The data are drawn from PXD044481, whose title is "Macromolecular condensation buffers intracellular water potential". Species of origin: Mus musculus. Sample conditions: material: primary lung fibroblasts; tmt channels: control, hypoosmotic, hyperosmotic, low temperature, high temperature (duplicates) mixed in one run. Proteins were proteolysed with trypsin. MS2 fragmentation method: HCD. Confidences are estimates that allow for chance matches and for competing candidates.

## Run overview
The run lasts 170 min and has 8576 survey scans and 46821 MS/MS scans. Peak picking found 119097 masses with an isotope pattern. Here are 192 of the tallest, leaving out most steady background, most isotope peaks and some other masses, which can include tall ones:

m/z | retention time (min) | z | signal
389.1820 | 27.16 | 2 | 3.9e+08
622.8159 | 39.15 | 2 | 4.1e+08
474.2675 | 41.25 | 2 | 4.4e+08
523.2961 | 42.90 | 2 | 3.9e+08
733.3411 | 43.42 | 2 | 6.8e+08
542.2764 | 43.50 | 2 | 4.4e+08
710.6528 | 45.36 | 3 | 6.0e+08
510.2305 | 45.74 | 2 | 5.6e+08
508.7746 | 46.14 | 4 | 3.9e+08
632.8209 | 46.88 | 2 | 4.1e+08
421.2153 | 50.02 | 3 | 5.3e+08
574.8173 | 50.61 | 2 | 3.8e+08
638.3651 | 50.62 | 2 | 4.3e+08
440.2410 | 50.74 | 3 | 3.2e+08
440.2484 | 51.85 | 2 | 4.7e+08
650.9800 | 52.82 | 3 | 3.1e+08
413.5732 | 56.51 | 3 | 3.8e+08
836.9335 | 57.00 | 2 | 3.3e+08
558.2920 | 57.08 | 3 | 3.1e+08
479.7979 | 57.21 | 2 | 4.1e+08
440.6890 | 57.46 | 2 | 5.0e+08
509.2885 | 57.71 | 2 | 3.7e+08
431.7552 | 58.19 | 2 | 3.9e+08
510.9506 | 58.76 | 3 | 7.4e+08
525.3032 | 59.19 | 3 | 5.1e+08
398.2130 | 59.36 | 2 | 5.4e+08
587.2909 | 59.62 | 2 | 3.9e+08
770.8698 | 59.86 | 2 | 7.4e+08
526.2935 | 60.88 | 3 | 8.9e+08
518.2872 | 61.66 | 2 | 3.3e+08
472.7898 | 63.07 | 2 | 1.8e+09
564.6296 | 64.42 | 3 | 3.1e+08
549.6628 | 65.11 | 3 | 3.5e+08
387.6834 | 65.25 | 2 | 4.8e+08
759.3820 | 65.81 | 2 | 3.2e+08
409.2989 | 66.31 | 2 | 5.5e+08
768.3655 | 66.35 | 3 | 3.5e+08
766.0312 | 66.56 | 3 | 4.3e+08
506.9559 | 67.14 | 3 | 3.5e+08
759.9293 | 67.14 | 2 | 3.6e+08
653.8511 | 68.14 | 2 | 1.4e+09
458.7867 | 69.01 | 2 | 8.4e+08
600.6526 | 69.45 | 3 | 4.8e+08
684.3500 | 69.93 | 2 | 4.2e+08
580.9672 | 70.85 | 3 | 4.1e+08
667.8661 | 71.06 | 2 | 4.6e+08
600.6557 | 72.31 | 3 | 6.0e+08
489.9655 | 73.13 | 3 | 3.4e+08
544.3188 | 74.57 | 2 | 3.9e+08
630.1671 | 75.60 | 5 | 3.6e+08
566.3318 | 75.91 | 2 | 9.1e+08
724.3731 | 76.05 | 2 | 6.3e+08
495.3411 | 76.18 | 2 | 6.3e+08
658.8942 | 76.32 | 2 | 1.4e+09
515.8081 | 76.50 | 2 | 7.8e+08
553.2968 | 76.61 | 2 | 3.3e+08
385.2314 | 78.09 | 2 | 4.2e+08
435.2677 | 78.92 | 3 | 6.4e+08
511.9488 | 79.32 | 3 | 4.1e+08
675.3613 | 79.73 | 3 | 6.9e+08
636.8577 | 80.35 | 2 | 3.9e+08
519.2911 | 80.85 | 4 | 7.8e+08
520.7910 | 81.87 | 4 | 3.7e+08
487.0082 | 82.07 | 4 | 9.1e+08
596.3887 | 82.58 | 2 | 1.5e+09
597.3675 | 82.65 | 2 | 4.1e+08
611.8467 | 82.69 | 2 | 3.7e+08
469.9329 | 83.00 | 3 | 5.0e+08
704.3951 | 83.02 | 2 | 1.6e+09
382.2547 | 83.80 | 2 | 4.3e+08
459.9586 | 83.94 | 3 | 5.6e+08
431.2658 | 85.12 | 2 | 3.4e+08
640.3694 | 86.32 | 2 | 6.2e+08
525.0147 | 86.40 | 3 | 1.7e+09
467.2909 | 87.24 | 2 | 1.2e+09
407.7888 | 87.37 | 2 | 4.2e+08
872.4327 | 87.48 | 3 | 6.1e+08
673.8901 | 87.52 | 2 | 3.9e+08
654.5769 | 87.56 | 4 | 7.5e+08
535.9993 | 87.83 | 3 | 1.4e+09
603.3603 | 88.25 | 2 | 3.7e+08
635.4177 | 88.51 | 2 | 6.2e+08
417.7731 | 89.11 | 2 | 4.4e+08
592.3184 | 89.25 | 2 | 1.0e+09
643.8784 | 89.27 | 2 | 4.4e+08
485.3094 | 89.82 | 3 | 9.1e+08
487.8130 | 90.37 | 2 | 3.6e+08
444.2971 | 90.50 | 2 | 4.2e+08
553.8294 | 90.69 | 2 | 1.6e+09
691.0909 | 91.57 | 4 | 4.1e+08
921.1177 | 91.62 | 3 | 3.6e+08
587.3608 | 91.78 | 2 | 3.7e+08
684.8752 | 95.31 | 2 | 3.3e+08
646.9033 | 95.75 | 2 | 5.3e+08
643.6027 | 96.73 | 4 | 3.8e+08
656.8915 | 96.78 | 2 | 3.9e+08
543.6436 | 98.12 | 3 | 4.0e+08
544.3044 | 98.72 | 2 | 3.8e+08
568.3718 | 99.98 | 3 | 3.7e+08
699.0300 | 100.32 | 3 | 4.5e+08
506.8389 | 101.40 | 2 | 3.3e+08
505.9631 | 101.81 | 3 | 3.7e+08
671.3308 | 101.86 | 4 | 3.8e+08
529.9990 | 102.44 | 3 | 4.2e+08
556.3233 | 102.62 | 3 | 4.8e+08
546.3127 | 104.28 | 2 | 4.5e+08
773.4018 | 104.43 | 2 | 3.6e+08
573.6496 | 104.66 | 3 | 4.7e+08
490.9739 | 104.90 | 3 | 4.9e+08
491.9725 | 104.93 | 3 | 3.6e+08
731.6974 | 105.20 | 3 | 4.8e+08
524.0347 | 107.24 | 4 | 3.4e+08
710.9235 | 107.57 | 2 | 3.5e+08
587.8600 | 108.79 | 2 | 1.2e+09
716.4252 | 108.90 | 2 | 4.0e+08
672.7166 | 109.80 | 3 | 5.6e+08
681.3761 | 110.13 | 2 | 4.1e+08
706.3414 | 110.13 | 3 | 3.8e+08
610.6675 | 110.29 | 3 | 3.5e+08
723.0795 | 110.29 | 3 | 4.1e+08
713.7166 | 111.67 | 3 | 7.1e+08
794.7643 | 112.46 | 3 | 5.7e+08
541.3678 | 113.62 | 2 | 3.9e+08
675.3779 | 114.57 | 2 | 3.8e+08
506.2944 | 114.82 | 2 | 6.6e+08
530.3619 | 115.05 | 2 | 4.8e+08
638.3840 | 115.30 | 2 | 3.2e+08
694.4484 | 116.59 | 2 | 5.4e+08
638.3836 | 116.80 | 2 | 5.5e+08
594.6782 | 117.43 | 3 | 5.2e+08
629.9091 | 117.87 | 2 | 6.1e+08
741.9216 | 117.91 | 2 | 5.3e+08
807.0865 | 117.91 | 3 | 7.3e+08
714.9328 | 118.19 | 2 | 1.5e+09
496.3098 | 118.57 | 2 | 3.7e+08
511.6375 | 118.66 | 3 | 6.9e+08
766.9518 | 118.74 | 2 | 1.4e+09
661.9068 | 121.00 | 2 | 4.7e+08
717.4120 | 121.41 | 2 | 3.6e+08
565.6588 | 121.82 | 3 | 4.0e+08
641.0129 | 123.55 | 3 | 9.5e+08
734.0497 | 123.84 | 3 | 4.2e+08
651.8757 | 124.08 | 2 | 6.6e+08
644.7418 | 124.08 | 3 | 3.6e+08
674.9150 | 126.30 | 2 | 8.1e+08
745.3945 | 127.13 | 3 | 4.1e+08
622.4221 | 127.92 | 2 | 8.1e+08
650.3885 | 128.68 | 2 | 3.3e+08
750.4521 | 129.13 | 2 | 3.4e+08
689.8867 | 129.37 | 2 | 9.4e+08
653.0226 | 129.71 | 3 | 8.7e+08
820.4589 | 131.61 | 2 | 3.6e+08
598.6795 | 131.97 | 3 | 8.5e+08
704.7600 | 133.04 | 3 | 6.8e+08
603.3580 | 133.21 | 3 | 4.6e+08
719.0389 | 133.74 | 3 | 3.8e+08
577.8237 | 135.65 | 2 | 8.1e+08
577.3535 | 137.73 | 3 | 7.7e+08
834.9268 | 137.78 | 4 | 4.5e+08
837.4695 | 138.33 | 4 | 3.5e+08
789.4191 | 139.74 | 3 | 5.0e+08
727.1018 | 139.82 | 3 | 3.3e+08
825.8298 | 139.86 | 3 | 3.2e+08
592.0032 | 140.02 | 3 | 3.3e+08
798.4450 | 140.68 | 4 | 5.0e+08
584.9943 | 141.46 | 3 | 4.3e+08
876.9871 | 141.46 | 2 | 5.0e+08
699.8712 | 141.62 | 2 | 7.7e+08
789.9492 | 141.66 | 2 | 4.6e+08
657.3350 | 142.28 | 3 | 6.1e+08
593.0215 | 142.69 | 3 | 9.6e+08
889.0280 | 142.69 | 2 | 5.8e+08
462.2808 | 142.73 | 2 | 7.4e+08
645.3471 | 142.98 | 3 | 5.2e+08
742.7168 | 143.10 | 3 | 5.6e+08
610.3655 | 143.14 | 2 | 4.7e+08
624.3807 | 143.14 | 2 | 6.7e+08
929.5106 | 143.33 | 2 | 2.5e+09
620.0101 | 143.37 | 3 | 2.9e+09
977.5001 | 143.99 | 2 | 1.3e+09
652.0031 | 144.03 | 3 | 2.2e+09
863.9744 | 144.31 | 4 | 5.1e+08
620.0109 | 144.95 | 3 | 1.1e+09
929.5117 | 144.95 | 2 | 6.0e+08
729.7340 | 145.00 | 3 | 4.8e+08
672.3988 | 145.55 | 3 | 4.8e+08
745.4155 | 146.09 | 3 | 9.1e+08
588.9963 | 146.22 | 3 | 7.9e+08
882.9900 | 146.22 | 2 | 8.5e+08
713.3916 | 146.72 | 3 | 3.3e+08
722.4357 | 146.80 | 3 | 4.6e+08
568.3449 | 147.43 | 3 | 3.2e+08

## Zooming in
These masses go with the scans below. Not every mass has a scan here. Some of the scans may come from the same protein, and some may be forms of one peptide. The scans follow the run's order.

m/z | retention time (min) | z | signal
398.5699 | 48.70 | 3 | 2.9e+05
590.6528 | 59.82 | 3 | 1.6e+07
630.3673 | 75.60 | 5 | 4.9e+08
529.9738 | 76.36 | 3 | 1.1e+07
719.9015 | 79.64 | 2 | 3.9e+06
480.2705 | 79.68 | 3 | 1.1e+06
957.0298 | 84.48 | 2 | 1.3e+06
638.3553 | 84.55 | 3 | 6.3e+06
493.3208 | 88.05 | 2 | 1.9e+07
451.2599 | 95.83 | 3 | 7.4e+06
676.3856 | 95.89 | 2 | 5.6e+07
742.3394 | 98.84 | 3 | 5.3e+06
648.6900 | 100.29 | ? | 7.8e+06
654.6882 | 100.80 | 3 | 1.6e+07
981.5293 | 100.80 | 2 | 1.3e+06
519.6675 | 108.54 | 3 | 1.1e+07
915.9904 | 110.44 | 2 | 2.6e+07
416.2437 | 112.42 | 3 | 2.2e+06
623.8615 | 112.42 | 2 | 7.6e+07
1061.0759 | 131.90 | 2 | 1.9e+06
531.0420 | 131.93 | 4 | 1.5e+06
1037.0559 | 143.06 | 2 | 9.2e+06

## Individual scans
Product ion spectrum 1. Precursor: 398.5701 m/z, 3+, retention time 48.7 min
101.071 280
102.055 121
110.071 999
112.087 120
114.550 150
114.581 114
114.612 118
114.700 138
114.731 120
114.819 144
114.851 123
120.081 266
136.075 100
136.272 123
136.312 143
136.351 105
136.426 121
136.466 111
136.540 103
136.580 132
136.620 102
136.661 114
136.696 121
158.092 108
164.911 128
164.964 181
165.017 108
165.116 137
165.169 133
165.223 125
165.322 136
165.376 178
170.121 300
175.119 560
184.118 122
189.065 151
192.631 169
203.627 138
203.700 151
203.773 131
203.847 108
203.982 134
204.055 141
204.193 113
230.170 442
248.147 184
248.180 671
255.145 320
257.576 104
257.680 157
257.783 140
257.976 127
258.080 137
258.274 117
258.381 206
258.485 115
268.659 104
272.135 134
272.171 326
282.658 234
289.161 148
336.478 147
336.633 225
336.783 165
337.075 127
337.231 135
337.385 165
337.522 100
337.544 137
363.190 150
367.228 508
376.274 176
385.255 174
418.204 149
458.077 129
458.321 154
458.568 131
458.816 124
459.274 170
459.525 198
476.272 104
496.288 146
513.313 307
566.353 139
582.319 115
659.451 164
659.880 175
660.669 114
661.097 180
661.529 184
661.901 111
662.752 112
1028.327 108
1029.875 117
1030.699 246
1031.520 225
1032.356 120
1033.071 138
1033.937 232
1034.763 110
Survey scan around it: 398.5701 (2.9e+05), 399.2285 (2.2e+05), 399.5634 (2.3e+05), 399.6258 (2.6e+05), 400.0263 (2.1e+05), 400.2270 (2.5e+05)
Peptide call: [TMT6plex]-HQSVQLPR [0.99]
Ions assigned: 101.071 is imm. Q; 110.071 is imm. H; 112.087 is imm. R-NH3; 158.092 is y(1)-NH3; 175.119 is y(1); 184.118 is b(1)(2+); 230.170 is intact tag; 248.147 is b(2)(2+); 255.145 is y(2)-NH3; 272.171 is y(2); 282.658 is b(3)-H2O(2+); 367.228 is b(1); 385.255 is y(3); 496.288 is y(4)-NH3; 513.313 is y(4); 582.319 is b(3)

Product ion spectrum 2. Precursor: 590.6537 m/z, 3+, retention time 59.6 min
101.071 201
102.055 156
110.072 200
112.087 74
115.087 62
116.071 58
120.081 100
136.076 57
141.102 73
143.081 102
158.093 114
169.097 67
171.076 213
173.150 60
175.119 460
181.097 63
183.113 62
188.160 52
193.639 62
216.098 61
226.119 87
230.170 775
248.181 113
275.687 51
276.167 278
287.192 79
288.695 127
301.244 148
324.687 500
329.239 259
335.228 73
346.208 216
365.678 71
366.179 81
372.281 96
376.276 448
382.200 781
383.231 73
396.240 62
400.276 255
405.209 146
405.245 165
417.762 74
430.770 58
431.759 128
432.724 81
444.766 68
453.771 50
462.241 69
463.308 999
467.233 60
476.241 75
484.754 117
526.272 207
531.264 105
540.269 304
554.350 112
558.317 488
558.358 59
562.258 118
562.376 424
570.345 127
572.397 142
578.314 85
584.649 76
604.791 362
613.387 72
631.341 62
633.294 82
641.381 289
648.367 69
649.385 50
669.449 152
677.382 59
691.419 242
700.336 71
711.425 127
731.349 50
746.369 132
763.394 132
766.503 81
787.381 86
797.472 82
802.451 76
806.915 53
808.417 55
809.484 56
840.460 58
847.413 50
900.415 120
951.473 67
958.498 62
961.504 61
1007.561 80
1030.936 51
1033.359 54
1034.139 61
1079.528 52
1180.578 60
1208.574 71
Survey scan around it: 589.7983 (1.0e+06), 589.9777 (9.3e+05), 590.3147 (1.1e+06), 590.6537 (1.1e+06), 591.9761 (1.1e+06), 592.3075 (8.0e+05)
Peptide call: [TMT6plex]-RFDDTSQEVSK[TMT6plex] [0.99]
Ions assigned: 101.071 is imm. Q; 102.055 is imm. E; 112.087 is imm. R-NH3; 120.081 is imm. F; 193.639 is b(1)(2+); 230.170 is intact tag; 324.687 is b(3)(2+); 376.276 is y(1); 382.200 is b(4)(2+); 432.724 is b(5)(2+); 463.308 is y(2); 467.233 is b(6)-H2O(2+); 476.241 is b(6)(2+); 531.264 is b(7)-H2O(2+); 540.269 is b(7)(2+); 562.376 is y(3); 584.649 is precursor-H2O(3+); 604.791 is b(8)(2+); 631.341 is b(3)-NH3; 648.367 is b(3); 691.419 is y(4); 746.369 is b(4)-NH3; 763.394 is b(4); 802.451 is y(5)-NH3; 847.413 is b(5)-NH3; 951.473 is b(6); 1007.561 is y(7); 1079.528 is b(7); 1180.578 is a(8); 1208.574 is b(8)

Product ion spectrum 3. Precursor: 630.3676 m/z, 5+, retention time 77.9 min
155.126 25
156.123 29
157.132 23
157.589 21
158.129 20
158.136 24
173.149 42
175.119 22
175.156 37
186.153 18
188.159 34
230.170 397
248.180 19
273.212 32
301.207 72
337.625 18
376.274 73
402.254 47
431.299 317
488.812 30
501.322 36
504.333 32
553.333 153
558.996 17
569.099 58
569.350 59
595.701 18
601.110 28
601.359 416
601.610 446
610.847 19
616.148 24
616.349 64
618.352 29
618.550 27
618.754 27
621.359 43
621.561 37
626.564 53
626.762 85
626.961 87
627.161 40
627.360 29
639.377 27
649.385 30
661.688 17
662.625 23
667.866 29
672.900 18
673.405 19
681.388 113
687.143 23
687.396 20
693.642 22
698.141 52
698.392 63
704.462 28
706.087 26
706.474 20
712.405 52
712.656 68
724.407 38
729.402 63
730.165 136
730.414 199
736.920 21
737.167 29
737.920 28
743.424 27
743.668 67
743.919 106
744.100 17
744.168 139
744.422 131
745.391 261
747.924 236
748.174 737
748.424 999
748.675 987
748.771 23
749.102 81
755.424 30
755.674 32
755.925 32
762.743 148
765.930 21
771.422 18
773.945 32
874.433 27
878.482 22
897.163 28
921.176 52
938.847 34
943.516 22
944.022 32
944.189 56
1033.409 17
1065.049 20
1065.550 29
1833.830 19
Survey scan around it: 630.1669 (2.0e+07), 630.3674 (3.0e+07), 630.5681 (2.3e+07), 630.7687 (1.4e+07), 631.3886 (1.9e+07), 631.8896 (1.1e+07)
Peptide call: unknown

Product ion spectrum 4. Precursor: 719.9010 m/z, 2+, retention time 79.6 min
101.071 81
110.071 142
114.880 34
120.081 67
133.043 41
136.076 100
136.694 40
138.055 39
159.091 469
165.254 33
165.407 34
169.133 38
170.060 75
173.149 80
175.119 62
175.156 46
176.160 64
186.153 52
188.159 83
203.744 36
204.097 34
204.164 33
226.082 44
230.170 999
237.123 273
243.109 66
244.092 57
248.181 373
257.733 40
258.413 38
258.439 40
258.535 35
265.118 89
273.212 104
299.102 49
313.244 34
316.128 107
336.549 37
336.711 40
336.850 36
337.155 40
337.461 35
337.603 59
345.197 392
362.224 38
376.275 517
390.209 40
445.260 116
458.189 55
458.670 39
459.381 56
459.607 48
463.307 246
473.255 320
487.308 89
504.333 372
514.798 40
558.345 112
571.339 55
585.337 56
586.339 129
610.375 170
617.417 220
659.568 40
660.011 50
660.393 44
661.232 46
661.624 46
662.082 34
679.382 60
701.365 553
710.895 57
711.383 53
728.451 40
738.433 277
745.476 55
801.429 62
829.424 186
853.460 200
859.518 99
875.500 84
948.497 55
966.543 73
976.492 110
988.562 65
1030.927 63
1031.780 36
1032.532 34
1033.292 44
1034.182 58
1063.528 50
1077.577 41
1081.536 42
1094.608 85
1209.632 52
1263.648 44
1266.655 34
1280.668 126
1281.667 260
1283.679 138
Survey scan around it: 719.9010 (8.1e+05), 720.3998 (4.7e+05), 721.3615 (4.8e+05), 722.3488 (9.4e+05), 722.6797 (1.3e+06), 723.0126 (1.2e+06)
Peptide call: [TMT6plex]-DQIDQFSK[TMT6plex] [0.99]
Ions assigned: 101.071 is imm. Q; 120.081 is imm. F; 230.170 is intact tag; 345.197 is b(1); 376.275 is y(1); 445.260 is a(2); 463.307 is y(2); 473.255 is b(2); 558.345 is a(3); 586.339 is b(3); 610.375 is y(3); 701.365 is b(4); 710.895 is precursor-H2O(2+); 711.383 is precursor-NH3(2+); 738.433 is y(4); 801.429 is a(5); 829.424 is b(5); 853.460 is y(5); 948.497 is a(6); 966.543 is y(6); 976.492 is b(6); 1063.528 is b(7); 1077.577 is y(7)-NH3; 1094.608 is y(7)

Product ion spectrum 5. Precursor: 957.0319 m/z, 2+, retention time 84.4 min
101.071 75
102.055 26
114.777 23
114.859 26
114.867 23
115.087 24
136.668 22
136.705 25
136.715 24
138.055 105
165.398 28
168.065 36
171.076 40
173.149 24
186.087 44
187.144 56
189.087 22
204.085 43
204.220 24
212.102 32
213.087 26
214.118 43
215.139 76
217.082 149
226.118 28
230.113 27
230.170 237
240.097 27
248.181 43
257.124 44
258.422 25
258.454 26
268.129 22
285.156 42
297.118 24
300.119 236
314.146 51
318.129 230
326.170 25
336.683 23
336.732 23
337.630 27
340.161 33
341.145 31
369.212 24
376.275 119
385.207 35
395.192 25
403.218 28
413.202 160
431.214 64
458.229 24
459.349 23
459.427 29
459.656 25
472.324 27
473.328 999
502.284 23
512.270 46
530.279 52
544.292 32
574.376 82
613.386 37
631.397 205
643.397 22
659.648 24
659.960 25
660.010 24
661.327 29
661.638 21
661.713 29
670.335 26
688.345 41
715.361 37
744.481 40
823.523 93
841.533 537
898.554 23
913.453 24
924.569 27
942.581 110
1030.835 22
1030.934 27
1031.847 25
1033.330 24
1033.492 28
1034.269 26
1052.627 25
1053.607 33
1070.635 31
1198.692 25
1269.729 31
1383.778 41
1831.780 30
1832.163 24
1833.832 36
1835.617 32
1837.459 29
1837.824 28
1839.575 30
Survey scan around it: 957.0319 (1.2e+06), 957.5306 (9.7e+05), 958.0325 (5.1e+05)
Peptide call: SETLVNAQQTPLGTPK[TMT6plex] [0.99]
Ions assigned: 101.071 is imm. Q; 102.055 is imm. E; 186.087 is NA internal; 187.144 is TL-CO internal; 189.087 is a(2); 212.102 is QT-H2O internal; 214.118 is VN internal; 215.139 is TL internal; 217.082 is b(2); 230.113 is QT internal; 230.170 is intact tag; 257.124 is QQ internal; 285.156 is VNA internal; 300.119 is b(3)-H2O; 314.146 is NAQ internal; 318.129 is b(3); 369.212 is TPLG internal; 376.275 is y(1); 403.218 is a(4); 413.202 is b(4)-H2O; 431.214 is b(4); 473.328 is y(2); 502.284 is a(5); 512.270 is b(5)-H2O; 530.279 is b(5); 574.376 is y(3); 613.386 is y(4)-H2O; 631.397 is y(4); 715.361 is b(7); 744.481 is y(5); 823.523 is y(6)-H2O; 841.533 is y(6); 924.569 is y(7)-H2O; 942.581 is y(7); 1052.627 is y(8)-H2O; 1053.607 is y(8)-NH3; 1070.635 is y(8); 1198.692 is y(9); 1269.729 is y(10); 1383.778 is y(11)

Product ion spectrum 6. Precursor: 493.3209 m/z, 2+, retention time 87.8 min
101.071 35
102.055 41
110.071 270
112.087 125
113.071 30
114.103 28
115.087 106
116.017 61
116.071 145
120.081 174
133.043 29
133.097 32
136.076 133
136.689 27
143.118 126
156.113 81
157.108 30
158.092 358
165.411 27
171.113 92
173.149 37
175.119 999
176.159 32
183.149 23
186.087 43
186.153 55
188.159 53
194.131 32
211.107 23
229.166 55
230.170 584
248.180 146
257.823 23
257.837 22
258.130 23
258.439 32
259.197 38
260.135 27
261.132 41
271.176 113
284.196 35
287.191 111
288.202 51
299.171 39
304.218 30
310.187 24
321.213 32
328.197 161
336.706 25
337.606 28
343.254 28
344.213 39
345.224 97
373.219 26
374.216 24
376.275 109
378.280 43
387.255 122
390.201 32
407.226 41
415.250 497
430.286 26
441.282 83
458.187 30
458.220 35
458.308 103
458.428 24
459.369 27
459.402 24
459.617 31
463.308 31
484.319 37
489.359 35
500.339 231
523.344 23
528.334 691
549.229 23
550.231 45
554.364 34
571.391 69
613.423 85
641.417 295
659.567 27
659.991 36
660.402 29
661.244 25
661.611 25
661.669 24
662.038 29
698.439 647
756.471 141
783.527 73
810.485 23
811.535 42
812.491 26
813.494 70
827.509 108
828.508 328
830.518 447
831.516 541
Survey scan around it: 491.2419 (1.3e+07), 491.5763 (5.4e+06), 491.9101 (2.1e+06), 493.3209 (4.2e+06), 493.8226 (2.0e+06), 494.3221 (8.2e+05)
Peptide call: [TMT6plex]-GQLLGLR [0.80]; [TMT6plex]-GQILGIR [0.15]
Ions assigned under the best match: 101.071 is imm. Q; 112.087 is imm. R-NH3; 143.118 is LG-CO internal; 157.108 is y(1)-H2O; 158.092 is y(1)-NH3; 171.113 is LG internal; 175.119 is y(1); 230.170 is intact tag; 259.197 is a(1); 271.176 is y(2)-NH3; 284.196 is LLG internal; 287.191 is b(1); 288.202 is y(2); 328.197 is y(3)-NH3; 345.224 is y(3); 387.255 is a(2); 415.250 is b(2); 441.282 is y(4)-NH3; 458.308 is y(4); 484.319 is precursor-H2O(2+); 500.339 is a(3); 528.334 is b(3); 554.364 is y(5)-NH3; 571.391 is y(5); 613.423 is a(4); 641.417 is b(4); 698.439 is b(5)

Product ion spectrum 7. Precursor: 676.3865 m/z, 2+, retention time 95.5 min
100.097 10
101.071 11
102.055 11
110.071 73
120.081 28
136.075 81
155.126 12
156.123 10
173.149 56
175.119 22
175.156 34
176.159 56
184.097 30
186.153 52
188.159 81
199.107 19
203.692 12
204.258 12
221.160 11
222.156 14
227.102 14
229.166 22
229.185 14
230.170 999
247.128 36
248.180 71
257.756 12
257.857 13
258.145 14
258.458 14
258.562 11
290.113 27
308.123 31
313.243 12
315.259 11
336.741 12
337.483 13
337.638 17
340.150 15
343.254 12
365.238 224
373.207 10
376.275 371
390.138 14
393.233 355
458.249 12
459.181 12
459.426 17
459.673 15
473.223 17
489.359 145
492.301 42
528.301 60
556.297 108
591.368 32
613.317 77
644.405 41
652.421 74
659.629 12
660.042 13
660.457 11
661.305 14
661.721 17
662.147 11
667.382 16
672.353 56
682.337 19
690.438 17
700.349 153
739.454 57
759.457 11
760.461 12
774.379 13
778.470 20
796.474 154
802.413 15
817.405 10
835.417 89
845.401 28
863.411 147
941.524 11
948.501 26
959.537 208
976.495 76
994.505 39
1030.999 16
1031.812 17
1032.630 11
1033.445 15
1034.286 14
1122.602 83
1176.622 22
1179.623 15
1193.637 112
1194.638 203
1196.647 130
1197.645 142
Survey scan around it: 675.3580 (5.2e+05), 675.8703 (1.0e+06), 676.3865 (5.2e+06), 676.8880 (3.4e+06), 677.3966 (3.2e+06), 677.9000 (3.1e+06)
Peptide call: [TMT6plex]-YYGSYLK[TMT6plex] [0.99]
Ions assigned: 136.075 is imm. Y; 230.170 is intact tag; 290.113 is YGS-H2O internal; 308.123 is YGS internal; 365.238 is a(1); 376.275 is y(1); 393.233 is b(1); 489.359 is y(2); 528.301 is a(2); 556.297 is b(2); 613.317 is b(3); 652.421 is y(3); 667.382 is precursor-H2O(2+); 672.353 is a(4); 682.337 is b(4)-H2O; 700.349 is b(4); 739.454 is y(4); 778.470 is y(5)-H2O; 796.474 is y(5); 835.417 is a(5); 845.401 is b(5)-H2O; 863.411 is b(5); 941.524 is y(6)-H2O; 948.501 is a(6); 959.537 is y(6); 976.495 is b(6)

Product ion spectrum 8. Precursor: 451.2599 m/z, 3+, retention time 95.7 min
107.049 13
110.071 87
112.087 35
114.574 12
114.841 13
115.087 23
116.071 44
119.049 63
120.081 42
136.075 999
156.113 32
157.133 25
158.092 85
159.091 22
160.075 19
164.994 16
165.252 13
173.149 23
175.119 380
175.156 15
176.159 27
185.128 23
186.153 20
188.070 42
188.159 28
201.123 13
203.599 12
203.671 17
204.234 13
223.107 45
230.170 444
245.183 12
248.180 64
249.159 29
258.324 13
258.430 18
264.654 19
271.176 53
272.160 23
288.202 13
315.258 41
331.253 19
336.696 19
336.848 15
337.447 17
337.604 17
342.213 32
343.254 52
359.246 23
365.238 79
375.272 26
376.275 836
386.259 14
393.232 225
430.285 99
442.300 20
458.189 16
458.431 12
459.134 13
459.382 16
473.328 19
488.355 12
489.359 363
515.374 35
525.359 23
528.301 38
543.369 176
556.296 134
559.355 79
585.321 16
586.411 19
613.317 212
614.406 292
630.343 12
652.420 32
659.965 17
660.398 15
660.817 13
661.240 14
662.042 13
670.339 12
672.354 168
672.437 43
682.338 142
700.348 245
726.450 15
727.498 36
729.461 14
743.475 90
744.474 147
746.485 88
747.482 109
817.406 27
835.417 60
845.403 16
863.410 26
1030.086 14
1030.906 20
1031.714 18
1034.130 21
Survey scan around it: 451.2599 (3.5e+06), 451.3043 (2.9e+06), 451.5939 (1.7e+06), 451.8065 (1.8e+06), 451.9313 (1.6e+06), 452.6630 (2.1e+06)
The same neutral mass as scan 7, at another charge and at about the same time. Recurring here: scan 7's b(1), b(2), b(3), b(4), b(5), y(1), y(2) and y(3).
Peptide call: [TMT6plex]-YYGSYLK[TMT6plex] [0.99]
Ions assigned: 136.075 is imm. Y; 230.170 is intact tag; 245.183 is y(2)(2+); 359.246 is y(1)-NH3; 365.238 is a(1); 376.275 is y(1); 393.232 is b(1); 489.359 is y(2); 528.301 is a(2); 556.296 is b(2); 585.321 is a(3); 613.317 is b(3); 652.420 is y(3); 672.354 is a(4); 682.338 is b(4)-H2O; 700.348 is b(4); 835.417 is a(5); 845.403 is b(5)-H2O; 863.410 is b(5)

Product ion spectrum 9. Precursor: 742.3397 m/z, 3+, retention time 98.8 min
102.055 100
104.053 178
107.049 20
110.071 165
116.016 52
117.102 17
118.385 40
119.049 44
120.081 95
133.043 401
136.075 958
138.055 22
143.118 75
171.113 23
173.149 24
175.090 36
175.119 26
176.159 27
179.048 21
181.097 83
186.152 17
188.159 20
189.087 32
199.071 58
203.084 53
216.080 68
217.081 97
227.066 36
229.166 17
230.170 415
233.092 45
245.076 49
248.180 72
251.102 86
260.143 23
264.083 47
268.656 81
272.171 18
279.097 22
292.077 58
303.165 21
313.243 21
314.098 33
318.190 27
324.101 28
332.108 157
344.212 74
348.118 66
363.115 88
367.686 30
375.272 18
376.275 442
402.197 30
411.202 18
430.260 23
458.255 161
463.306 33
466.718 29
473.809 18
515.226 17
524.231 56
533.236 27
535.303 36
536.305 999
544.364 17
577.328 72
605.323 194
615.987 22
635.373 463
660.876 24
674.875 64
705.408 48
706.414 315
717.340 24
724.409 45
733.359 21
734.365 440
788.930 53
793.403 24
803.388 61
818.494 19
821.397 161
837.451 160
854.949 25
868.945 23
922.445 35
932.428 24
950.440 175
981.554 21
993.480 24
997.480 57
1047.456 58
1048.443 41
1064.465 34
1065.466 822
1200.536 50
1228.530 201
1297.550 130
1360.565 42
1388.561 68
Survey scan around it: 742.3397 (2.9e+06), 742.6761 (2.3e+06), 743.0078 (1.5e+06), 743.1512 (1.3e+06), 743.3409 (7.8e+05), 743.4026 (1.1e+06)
Peptide call: [TMT6plex]-NNFESEDYC[Carbamidomethyl]MAVC[Carbamidomethyl]K[TMT6plex] [0.99]
Ions assigned: 102.055 is imm. E; 104.053 is imm. M; 120.081 is imm. F; 133.043 is imm. C(cam); 136.075 is imm. Y; 143.118 is AV-CO internal; 171.113 is AV internal; 175.090 is MA-CO internal; 189.087 is ES-CO internal; 199.071 is ES-H2O internal; 203.084 is MA internal; 217.081 is ES internal; 227.066 is ED-H2O internal; 230.170 is intact tag; 245.076 is ED internal; 251.102 is DY-CO internal; 260.143 is y(2)-NH3(2+); 264.083 is C[Carbamidomethyl]M-CO internal; 268.656 is y(2)(2+); 279.097 is DY internal; 292.077 is C[Carbamidomethyl]M internal; 314.098 is SED-H2O internal; 318.190 is y(3)(2+); 324.101 is YC[Carbamidomethyl] internal; 332.108 is SED internal; 344.212 is b(1); 363.115 is C[Carbamidomethyl]MA internal; 376.275 is y(1); 430.260 is a(2); 458.255 is b(2); 536.305 is y(2); 577.328 is a(3); 605.323 is b(3); 635.373 is y(3); 706.414 is y(4); 717.340 is b(4)-NH3; 734.365 is b(4); 793.403 is a(5); 803.388 is b(5)-H2O; 821.397 is b(5); 837.451 is y(5); 922.445 is a(6); 932.428 is b(6)-H2O; 950.440 is b(6); 997.480 is y(6); 1047.456 is b(7)-H2O; 1048.443 is b(7)-NH3; 1065.466 is b(7); 1200.536 is a(8); 1228.530 is b(8); 1360.565 is a(9); 1388.561 is b(9)

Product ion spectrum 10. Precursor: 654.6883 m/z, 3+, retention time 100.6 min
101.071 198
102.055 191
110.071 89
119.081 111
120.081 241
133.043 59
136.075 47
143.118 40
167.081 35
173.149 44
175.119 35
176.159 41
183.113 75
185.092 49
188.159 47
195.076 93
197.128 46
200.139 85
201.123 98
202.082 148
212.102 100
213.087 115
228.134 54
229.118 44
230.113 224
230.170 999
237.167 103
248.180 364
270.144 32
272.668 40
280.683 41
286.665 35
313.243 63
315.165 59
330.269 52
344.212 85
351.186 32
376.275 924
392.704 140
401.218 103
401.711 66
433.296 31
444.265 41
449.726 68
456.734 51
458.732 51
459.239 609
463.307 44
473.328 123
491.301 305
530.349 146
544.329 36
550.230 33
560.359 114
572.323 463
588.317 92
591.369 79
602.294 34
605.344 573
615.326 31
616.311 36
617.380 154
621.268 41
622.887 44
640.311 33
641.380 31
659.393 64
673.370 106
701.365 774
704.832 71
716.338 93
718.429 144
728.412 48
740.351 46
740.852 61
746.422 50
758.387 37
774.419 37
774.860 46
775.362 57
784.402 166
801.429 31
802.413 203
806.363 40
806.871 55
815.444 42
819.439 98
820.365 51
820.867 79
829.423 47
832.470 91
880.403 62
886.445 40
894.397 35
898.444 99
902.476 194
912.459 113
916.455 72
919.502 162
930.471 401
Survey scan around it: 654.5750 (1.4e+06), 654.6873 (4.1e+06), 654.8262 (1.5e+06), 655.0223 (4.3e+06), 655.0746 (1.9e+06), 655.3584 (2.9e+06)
Peptide call: [TMT6plex]-NDLETQISNLNDK[TMT6plex] [0.99]
Ions assigned: 101.071 is imm. Q; 102.055 is imm. E; 183.113 is IS-H2O internal; 200.139 is NL-CO internal; 201.123 is IS internal; 202.082 is SN internal; 212.102 is TQ-H2O internal; 228.134 is NL internal; 229.118 is DL internal; 230.113 is TQ internal; 230.170 is intact tag; 315.165 is ISN internal; 344.212 is b(1); 376.275 is y(1); 459.239 is b(2); 491.301 is y(2); 544.329 is a(3); 572.323 is b(3); 588.317 is y(3)-NH3; 605.344 is y(3); 673.370 is a(4); 701.365 is b(4); 718.429 is y(4); 774.419 is a(5); 784.402 is b(5)-H2O; 802.413 is b(5); 815.444 is y(5)-NH3; 832.470 is y(5); 902.476 is y(6)-NH3; 912.459 is b(6)-H2O; 919.502 is y(6); 930.471 is b(6)

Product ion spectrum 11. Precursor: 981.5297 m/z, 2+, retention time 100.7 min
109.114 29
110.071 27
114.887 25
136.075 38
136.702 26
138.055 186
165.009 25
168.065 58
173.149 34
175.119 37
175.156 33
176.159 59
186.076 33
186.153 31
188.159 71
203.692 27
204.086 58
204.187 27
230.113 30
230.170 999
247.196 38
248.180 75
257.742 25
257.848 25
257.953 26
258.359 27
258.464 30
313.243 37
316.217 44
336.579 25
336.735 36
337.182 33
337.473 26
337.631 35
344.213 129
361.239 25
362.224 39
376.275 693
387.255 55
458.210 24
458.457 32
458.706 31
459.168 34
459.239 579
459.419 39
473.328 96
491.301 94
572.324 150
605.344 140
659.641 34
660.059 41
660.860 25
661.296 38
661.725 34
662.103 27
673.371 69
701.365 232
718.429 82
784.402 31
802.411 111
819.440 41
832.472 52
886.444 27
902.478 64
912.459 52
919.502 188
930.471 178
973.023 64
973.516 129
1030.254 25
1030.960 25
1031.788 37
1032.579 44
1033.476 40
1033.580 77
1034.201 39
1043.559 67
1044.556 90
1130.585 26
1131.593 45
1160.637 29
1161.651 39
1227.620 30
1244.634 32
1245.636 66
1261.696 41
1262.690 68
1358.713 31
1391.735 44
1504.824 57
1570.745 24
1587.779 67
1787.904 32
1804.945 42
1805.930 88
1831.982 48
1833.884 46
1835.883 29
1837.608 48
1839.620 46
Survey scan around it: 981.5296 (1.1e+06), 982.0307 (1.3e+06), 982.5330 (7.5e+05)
The same neutral mass as scan 10, at another charge and at about the same time. Recurring here: that scan's b(5), b(6), y(1), y(2), y(3), y(4), y(5) and y(6).
Peptide call: [TMT6plex]-NDLETQISNLNDK[TMT6plex] [0.99]
Ions assigned: 230.113 is TQ internal; 230.170 is intact tag; 316.217 is a(1); 344.213 is b(1); 376.275 is y(1); 459.239 is b(2); 491.301 is y(2); 572.324 is b(3); 605.344 is y(3); 673.371 is a(4); 701.365 is b(4); 718.429 is y(4); 784.402 is b(5)-H2O; 802.411 is b(5); 832.472 is y(5); 902.478 is y(6)-NH3; 912.459 is b(6)-H2O; 919.502 is y(6); 930.471 is b(6); 973.023 is precursor-NH3(2+); 973.516 is precursor-NH3(2+) iso1; 1032.579 is y(7); 1043.559 is b(7); 1130.585 is b(8); 1160.637 is y(8); 1161.651 is y(8) iso1; 1244.634 is b(9); 1261.696 is y(9)

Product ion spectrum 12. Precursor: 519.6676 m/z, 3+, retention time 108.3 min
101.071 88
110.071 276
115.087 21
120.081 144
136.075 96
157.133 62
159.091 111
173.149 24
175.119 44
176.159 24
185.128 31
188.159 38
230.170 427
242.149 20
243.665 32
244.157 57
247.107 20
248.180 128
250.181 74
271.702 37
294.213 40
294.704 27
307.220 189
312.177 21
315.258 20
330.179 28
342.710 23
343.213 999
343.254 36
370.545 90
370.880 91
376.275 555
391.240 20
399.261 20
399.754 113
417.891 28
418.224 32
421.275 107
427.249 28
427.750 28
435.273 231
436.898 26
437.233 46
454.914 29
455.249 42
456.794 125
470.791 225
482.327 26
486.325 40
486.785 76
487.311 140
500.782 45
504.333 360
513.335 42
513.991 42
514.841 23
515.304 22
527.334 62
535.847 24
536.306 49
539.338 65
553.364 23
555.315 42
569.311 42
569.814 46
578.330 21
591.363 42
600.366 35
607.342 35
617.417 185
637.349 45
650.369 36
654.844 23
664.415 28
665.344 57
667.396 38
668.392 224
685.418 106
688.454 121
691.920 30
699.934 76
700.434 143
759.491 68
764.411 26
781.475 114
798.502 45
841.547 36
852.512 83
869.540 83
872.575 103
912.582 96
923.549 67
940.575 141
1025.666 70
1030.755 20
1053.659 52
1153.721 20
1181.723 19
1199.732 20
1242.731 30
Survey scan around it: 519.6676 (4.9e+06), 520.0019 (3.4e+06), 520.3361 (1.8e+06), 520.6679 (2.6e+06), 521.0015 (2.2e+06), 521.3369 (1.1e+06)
Peptide call: [TMT6plex]-LRADLAALQK[TMT6plex] [0.99]
Ions assigned: 101.071 is imm. Q; 157.133 is LA-CO internal; 185.128 is LA internal; 230.170 is intact tag; 242.149 is LQ internal; 244.157 is y(2)-NH3(2+); 250.181 is b(2)(2+); 315.258 is a(1); 343.213 is b(4)(2+); 343.254 is b(1); 376.275 is y(1); 391.240 is b(5)-NH3(2+); 399.754 is b(5)(2+); 435.273 is b(6)(2+); 470.791 is b(7)(2+); 482.327 is b(2)-NH3; 486.325 is y(2)-H2O; 487.311 is y(2)-NH3; 504.333 is y(2); 513.991 is precursor-NH3(3+); 527.334 is b(8)(2+); 553.364 is b(3)-NH3; 591.363 is b(9)(2+); 617.417 is y(3); 668.392 is b(4)-NH3; 685.418 is b(4); 688.454 is y(4); 759.491 is y(5); 781.475 is b(5)-NH3; 798.502 is b(5); 841.547 is a(6); 852.512 is b(6)-NH3; 869.540 is b(6); 872.575 is y(6); 912.582 is a(7); 923.549 is b(7)-NH3; 940.575 is b(7); 1025.666 is a(8); 1053.659 is b(8); 1153.721 is a(9); 1181.723 is b(9)

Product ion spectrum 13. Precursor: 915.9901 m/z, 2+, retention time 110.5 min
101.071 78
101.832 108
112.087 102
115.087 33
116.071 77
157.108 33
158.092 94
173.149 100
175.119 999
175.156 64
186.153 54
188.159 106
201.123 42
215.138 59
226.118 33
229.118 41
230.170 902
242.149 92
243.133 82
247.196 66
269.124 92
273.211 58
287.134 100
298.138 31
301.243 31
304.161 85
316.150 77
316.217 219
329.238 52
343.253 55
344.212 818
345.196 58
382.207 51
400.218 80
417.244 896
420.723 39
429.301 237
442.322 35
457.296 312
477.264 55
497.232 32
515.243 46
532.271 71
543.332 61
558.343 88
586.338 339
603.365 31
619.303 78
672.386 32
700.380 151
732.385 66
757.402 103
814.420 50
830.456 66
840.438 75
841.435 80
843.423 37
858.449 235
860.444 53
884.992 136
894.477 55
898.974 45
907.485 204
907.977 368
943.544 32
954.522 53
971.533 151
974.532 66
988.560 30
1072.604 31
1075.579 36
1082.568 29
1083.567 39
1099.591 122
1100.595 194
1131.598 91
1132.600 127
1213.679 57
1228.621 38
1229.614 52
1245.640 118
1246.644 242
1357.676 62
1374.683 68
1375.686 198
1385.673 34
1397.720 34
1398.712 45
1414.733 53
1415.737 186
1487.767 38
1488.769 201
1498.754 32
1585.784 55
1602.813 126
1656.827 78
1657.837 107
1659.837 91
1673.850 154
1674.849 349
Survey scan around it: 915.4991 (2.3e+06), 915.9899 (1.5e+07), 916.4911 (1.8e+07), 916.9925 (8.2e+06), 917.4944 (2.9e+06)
Peptide call: [TMT6plex]-NLENGTLQLSDLER [0.99]
Ions assigned: 101.071 is imm. Q; 112.087 is imm. R-NH3; 157.108 is y(1)-H2O; 158.092 is y(1)-NH3; 175.119 is y(1); 201.123 is LS internal; 215.138 is TL internal; 229.118 is DL internal; 230.170 is intact tag; 242.149 is LQ internal; 243.133 is LE internal; 287.134 is y(2)-NH3; 298.138 is LSD-H2O internal; 304.161 is y(2); 316.150 is LSD internal; 316.217 is a(1); 344.212 is b(1); 400.218 is y(3)-NH3; 417.244 is y(3); 429.301 is a(2); 457.296 is b(2); 515.243 is y(4)-NH3; 532.271 is y(4); 558.343 is a(3); 586.338 is b(3); 619.303 is y(5); 672.386 is a(4); 700.380 is b(4); 732.385 is y(6); 757.402 is b(5); 830.456 is a(6); 840.438 is b(6)-H2O; 841.435 is b(6)-H2O iso1; 843.423 is y(7)-NH3; 858.449 is b(6); 860.444 is y(7); 943.544 is a(7); 971.533 is b(7); 1082.568 is b(8)-NH3; 1083.567 is b(8)-NH3 iso1; 1099.591 is b(8); 1131.598 is y(10); 1132.600 is y(10) iso1; 1228.621 is y(11)-NH3; 1229.614 is y(11)-NH3 iso1; 1245.640 is y(11); 1374.683 is y(12); 1414.733 is b(11); 1487.767 is y(13)

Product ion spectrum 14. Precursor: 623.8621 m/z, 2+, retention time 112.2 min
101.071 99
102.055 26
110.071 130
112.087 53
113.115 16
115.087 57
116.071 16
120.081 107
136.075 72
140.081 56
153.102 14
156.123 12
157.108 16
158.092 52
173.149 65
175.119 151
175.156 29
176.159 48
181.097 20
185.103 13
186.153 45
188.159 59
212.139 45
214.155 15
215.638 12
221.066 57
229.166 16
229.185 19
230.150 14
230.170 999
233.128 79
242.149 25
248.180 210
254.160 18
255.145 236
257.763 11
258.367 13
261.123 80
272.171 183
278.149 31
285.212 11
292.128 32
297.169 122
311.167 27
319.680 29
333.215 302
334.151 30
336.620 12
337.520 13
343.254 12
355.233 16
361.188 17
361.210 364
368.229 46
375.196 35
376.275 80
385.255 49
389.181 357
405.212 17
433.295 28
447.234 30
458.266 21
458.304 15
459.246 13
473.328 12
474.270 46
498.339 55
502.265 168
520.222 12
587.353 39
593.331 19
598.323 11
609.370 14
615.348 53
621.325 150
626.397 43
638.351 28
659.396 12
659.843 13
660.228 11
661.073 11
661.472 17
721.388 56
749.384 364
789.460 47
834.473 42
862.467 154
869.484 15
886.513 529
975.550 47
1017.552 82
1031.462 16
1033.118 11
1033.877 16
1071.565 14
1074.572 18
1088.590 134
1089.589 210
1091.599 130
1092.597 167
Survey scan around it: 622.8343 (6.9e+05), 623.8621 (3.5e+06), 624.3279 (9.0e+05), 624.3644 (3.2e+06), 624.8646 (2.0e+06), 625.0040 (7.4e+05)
Peptide call: [TMT6plex]-MPYQILPR [0.99]
Ions assigned: 101.071 is imm. Q; 112.087 is imm. R-NH3; 136.075 is imm. Y; 157.108 is y(1)-H2O; 158.092 is y(1)-NH3; 175.119 is y(1); 230.170 is intact tag; 254.160 is y(2)-H2O; 255.145 is y(2)-NH3; 272.171 is y(2); 333.215 is a(1); 355.233 is QIL internal; 361.210 is b(1); 368.229 is y(3)-NH3; 385.255 is y(3); 389.181 is PYQ internal; 405.212 is YQI internal; 458.266 is b(2); 498.339 is y(4); 502.265 is PYQI internal; 593.331 is a(3); 609.370 is y(5)-NH3; 615.348 is precursor-NH3(2+); 621.325 is b(3); 626.397 is y(5); 721.388 is a(4); 749.384 is b(4); 789.460 is y(6); 834.473 is a(5); 862.467 is b(5); 869.484 is y(7)-NH3; 886.513 is y(7); 975.550 is b(6)

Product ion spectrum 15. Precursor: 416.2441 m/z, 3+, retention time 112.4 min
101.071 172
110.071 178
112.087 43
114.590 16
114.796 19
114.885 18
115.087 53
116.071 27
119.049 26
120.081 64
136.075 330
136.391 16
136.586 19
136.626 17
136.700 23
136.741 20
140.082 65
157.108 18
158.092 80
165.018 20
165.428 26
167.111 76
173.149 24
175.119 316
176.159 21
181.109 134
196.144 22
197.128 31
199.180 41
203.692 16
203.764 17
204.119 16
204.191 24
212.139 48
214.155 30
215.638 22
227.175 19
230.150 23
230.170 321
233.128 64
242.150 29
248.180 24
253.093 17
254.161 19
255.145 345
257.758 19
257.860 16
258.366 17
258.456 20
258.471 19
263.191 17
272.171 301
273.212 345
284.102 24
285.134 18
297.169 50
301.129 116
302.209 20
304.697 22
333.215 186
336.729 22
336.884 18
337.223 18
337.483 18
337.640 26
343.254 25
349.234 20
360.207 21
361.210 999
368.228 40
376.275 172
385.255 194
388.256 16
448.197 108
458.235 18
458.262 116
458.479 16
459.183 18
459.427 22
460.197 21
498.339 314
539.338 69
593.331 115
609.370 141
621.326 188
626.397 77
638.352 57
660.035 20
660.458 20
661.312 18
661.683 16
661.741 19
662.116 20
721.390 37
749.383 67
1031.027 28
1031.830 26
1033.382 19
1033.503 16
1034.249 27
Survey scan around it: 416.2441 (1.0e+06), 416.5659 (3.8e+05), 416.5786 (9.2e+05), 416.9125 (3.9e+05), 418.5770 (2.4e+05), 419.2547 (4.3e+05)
The same neutral mass as scan 14, at another charge and at about the same time. The peaks in common include that scan's b(2), b(3), b(4), y(1), y(2), y(3), y(4) and y(5).
Peptide call: [TMT6plex]-MPYQILPR [0.99]
Ions assigned: 101.071 is imm. Q; 112.087 is imm. R-NH3; 136.075 is imm. Y; 157.108 is y(1)-H2O; 158.092 is y(1)-NH3; 175.119 is y(1); 199.180 is IL-CO internal; 214.155 is QI-CO internal; 227.175 is IL internal; 230.170 is intact tag; 242.150 is QI internal; 254.161 is y(2)-H2O; 255.145 is y(2)-NH3; 272.171 is y(2); 333.215 is a(1); 361.210 is b(1); 368.228 is y(3)-NH3; 385.255 is y(3); 458.262 is b(2); 498.339 is y(4); 593.331 is a(3); 609.370 is y(5)-NH3; 621.326 is b(3); 626.397 is y(5); 721.390 is a(4); 749.383 is b(4)

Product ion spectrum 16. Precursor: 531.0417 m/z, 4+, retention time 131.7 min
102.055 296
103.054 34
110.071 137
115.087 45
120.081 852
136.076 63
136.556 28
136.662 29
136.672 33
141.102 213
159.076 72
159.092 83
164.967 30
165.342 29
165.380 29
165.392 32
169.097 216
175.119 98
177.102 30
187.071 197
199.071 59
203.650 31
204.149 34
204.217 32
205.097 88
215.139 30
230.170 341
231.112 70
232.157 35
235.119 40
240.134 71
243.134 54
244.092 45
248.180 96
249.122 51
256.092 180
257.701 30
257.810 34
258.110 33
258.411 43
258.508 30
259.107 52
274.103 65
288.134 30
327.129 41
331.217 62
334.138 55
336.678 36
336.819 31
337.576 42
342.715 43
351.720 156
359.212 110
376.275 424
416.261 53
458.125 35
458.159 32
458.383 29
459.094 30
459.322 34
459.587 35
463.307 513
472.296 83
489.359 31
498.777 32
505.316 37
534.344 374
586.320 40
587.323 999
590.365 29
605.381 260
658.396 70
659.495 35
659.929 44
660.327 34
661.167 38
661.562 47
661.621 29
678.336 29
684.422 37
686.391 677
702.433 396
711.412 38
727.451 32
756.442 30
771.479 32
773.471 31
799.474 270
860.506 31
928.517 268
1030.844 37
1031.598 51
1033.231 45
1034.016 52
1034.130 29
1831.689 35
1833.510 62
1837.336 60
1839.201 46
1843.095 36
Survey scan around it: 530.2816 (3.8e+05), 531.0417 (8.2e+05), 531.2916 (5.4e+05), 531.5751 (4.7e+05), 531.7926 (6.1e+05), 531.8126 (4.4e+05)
Peptide call: [TMT6plex]-EIDVLEFGESAPAASK[TMT6plex] [0.99]
Ions assigned: 102.055 is imm. E; 120.081 is imm. F; 141.102 is AP-CO internal; 159.076 is SA internal; 169.097 is AP internal; 177.102 is FG-CO internal; 187.071 is GE internal; 205.097 is FG internal; 215.139 is LE-CO internal; 230.170 is intact tag; 232.157 is y(2)(2+); 240.134 is APA internal; 243.134 is LE internal; 256.092 is GES-H2O internal; 274.103 is GES internal; 331.217 is a(1); 334.138 is EFG internal; 342.715 is y(5)-H2O(2+); 351.720 is y(5)(2+); 359.212 is b(1); 376.275 is y(1); 463.307 is y(2); 472.296 is b(2); 534.344 is y(3); 587.323 is b(3); 605.381 is y(4); 658.396 is a(4); 684.422 is y(5)-H2O; 686.391 is b(4); 702.433 is y(5); 756.442 is y(6)-NH3; 771.479 is a(5); 773.471 is y(6); 799.474 is b(5); 860.506 is y(7); 928.517 is b(6)

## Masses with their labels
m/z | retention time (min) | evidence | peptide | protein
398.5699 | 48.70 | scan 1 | [TMT6plex]-HQSVQLPR | Ptbp1
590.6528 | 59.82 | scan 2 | [TMT6plex]-RFDDTSQEVSK[TMT6plex] | Uaca
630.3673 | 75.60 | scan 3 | no label | -
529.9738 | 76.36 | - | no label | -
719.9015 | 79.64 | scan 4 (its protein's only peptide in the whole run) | [TMT6plex]-DQIDQFSK[TMT6plex] | Rab29 (rests on one peptide)
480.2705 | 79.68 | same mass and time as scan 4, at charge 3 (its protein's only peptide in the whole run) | [TMT6plex]-DQIDQFSK[TMT6plex] | Rab29 (rests on one peptide)
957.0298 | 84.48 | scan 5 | SETLVNAQQTPLGTPK[TMT6plex] | Palm
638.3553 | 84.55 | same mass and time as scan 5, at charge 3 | SETLVNAQQTPLGTPK[TMT6plex] | Palm
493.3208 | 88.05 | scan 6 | [TMT6plex]-GQLLGLR (I or L uncertain) | Mapk8ip3 (or a close relative)
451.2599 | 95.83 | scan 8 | [TMT6plex]-YYGSYLK[TMT6plex] | Stk24 (or a close relative)
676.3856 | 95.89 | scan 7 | [TMT6plex]-YYGSYLK[TMT6plex] | Stk24 (or a close relative)
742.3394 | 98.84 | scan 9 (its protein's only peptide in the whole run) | [TMT6plex]-NNFESEDYC[Carbamidomethyl]MAVC[Carbamidomethyl]K[TMT6plex] | Cdebp (rests on one peptide)
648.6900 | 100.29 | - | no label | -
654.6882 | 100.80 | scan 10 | [TMT6plex]-NDLETQISNLNDK[TMT6plex] | Uaca
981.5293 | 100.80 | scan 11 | [TMT6plex]-NDLETQISNLNDK[TMT6plex] | Uaca
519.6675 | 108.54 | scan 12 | [TMT6plex]-LRADLAALQK[TMT6plex] | Uaca
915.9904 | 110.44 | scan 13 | [TMT6plex]-NLENGTLQLSDLER | Stk24
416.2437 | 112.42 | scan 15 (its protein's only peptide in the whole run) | [TMT6plex]-MPYQILPR | Itga5 (rests on one peptide)
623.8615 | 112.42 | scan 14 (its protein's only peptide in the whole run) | [TMT6plex]-MPYQILPR | Itga5 (rests on one peptide)
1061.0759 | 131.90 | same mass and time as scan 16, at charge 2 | [TMT6plex]-EIDVLEFGESAPAASK[TMT6plex] | Palm
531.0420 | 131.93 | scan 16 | [TMT6plex]-EIDVLEFGESAPAASK[TMT6plex] | Palm
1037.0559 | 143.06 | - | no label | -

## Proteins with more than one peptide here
- Scans 2, 10, 11 and 12: 3 peptides of Uveal autoantigen with coiled-coil domains and ankyrin repeats (Uaca, Q8CGB3). These scans cover residues 891-901, 1035-1044 and 1236-1248 of its 1411 residues.
- Scans 5 and 16: 2 peptides of Paralemmin-1 (Palm, Q9Z0P4). These scans cover residues 94-109 and 132-147 of its 383 residues.
- Scans 7, 8 and 13: 2 peptides of Serine/threonine-protein kinase 24 (Stk24, Q99KH8). These scans cover residues 85-91 and 336-349 of its 431 residues. 1 of the peptides could also come from a close relative.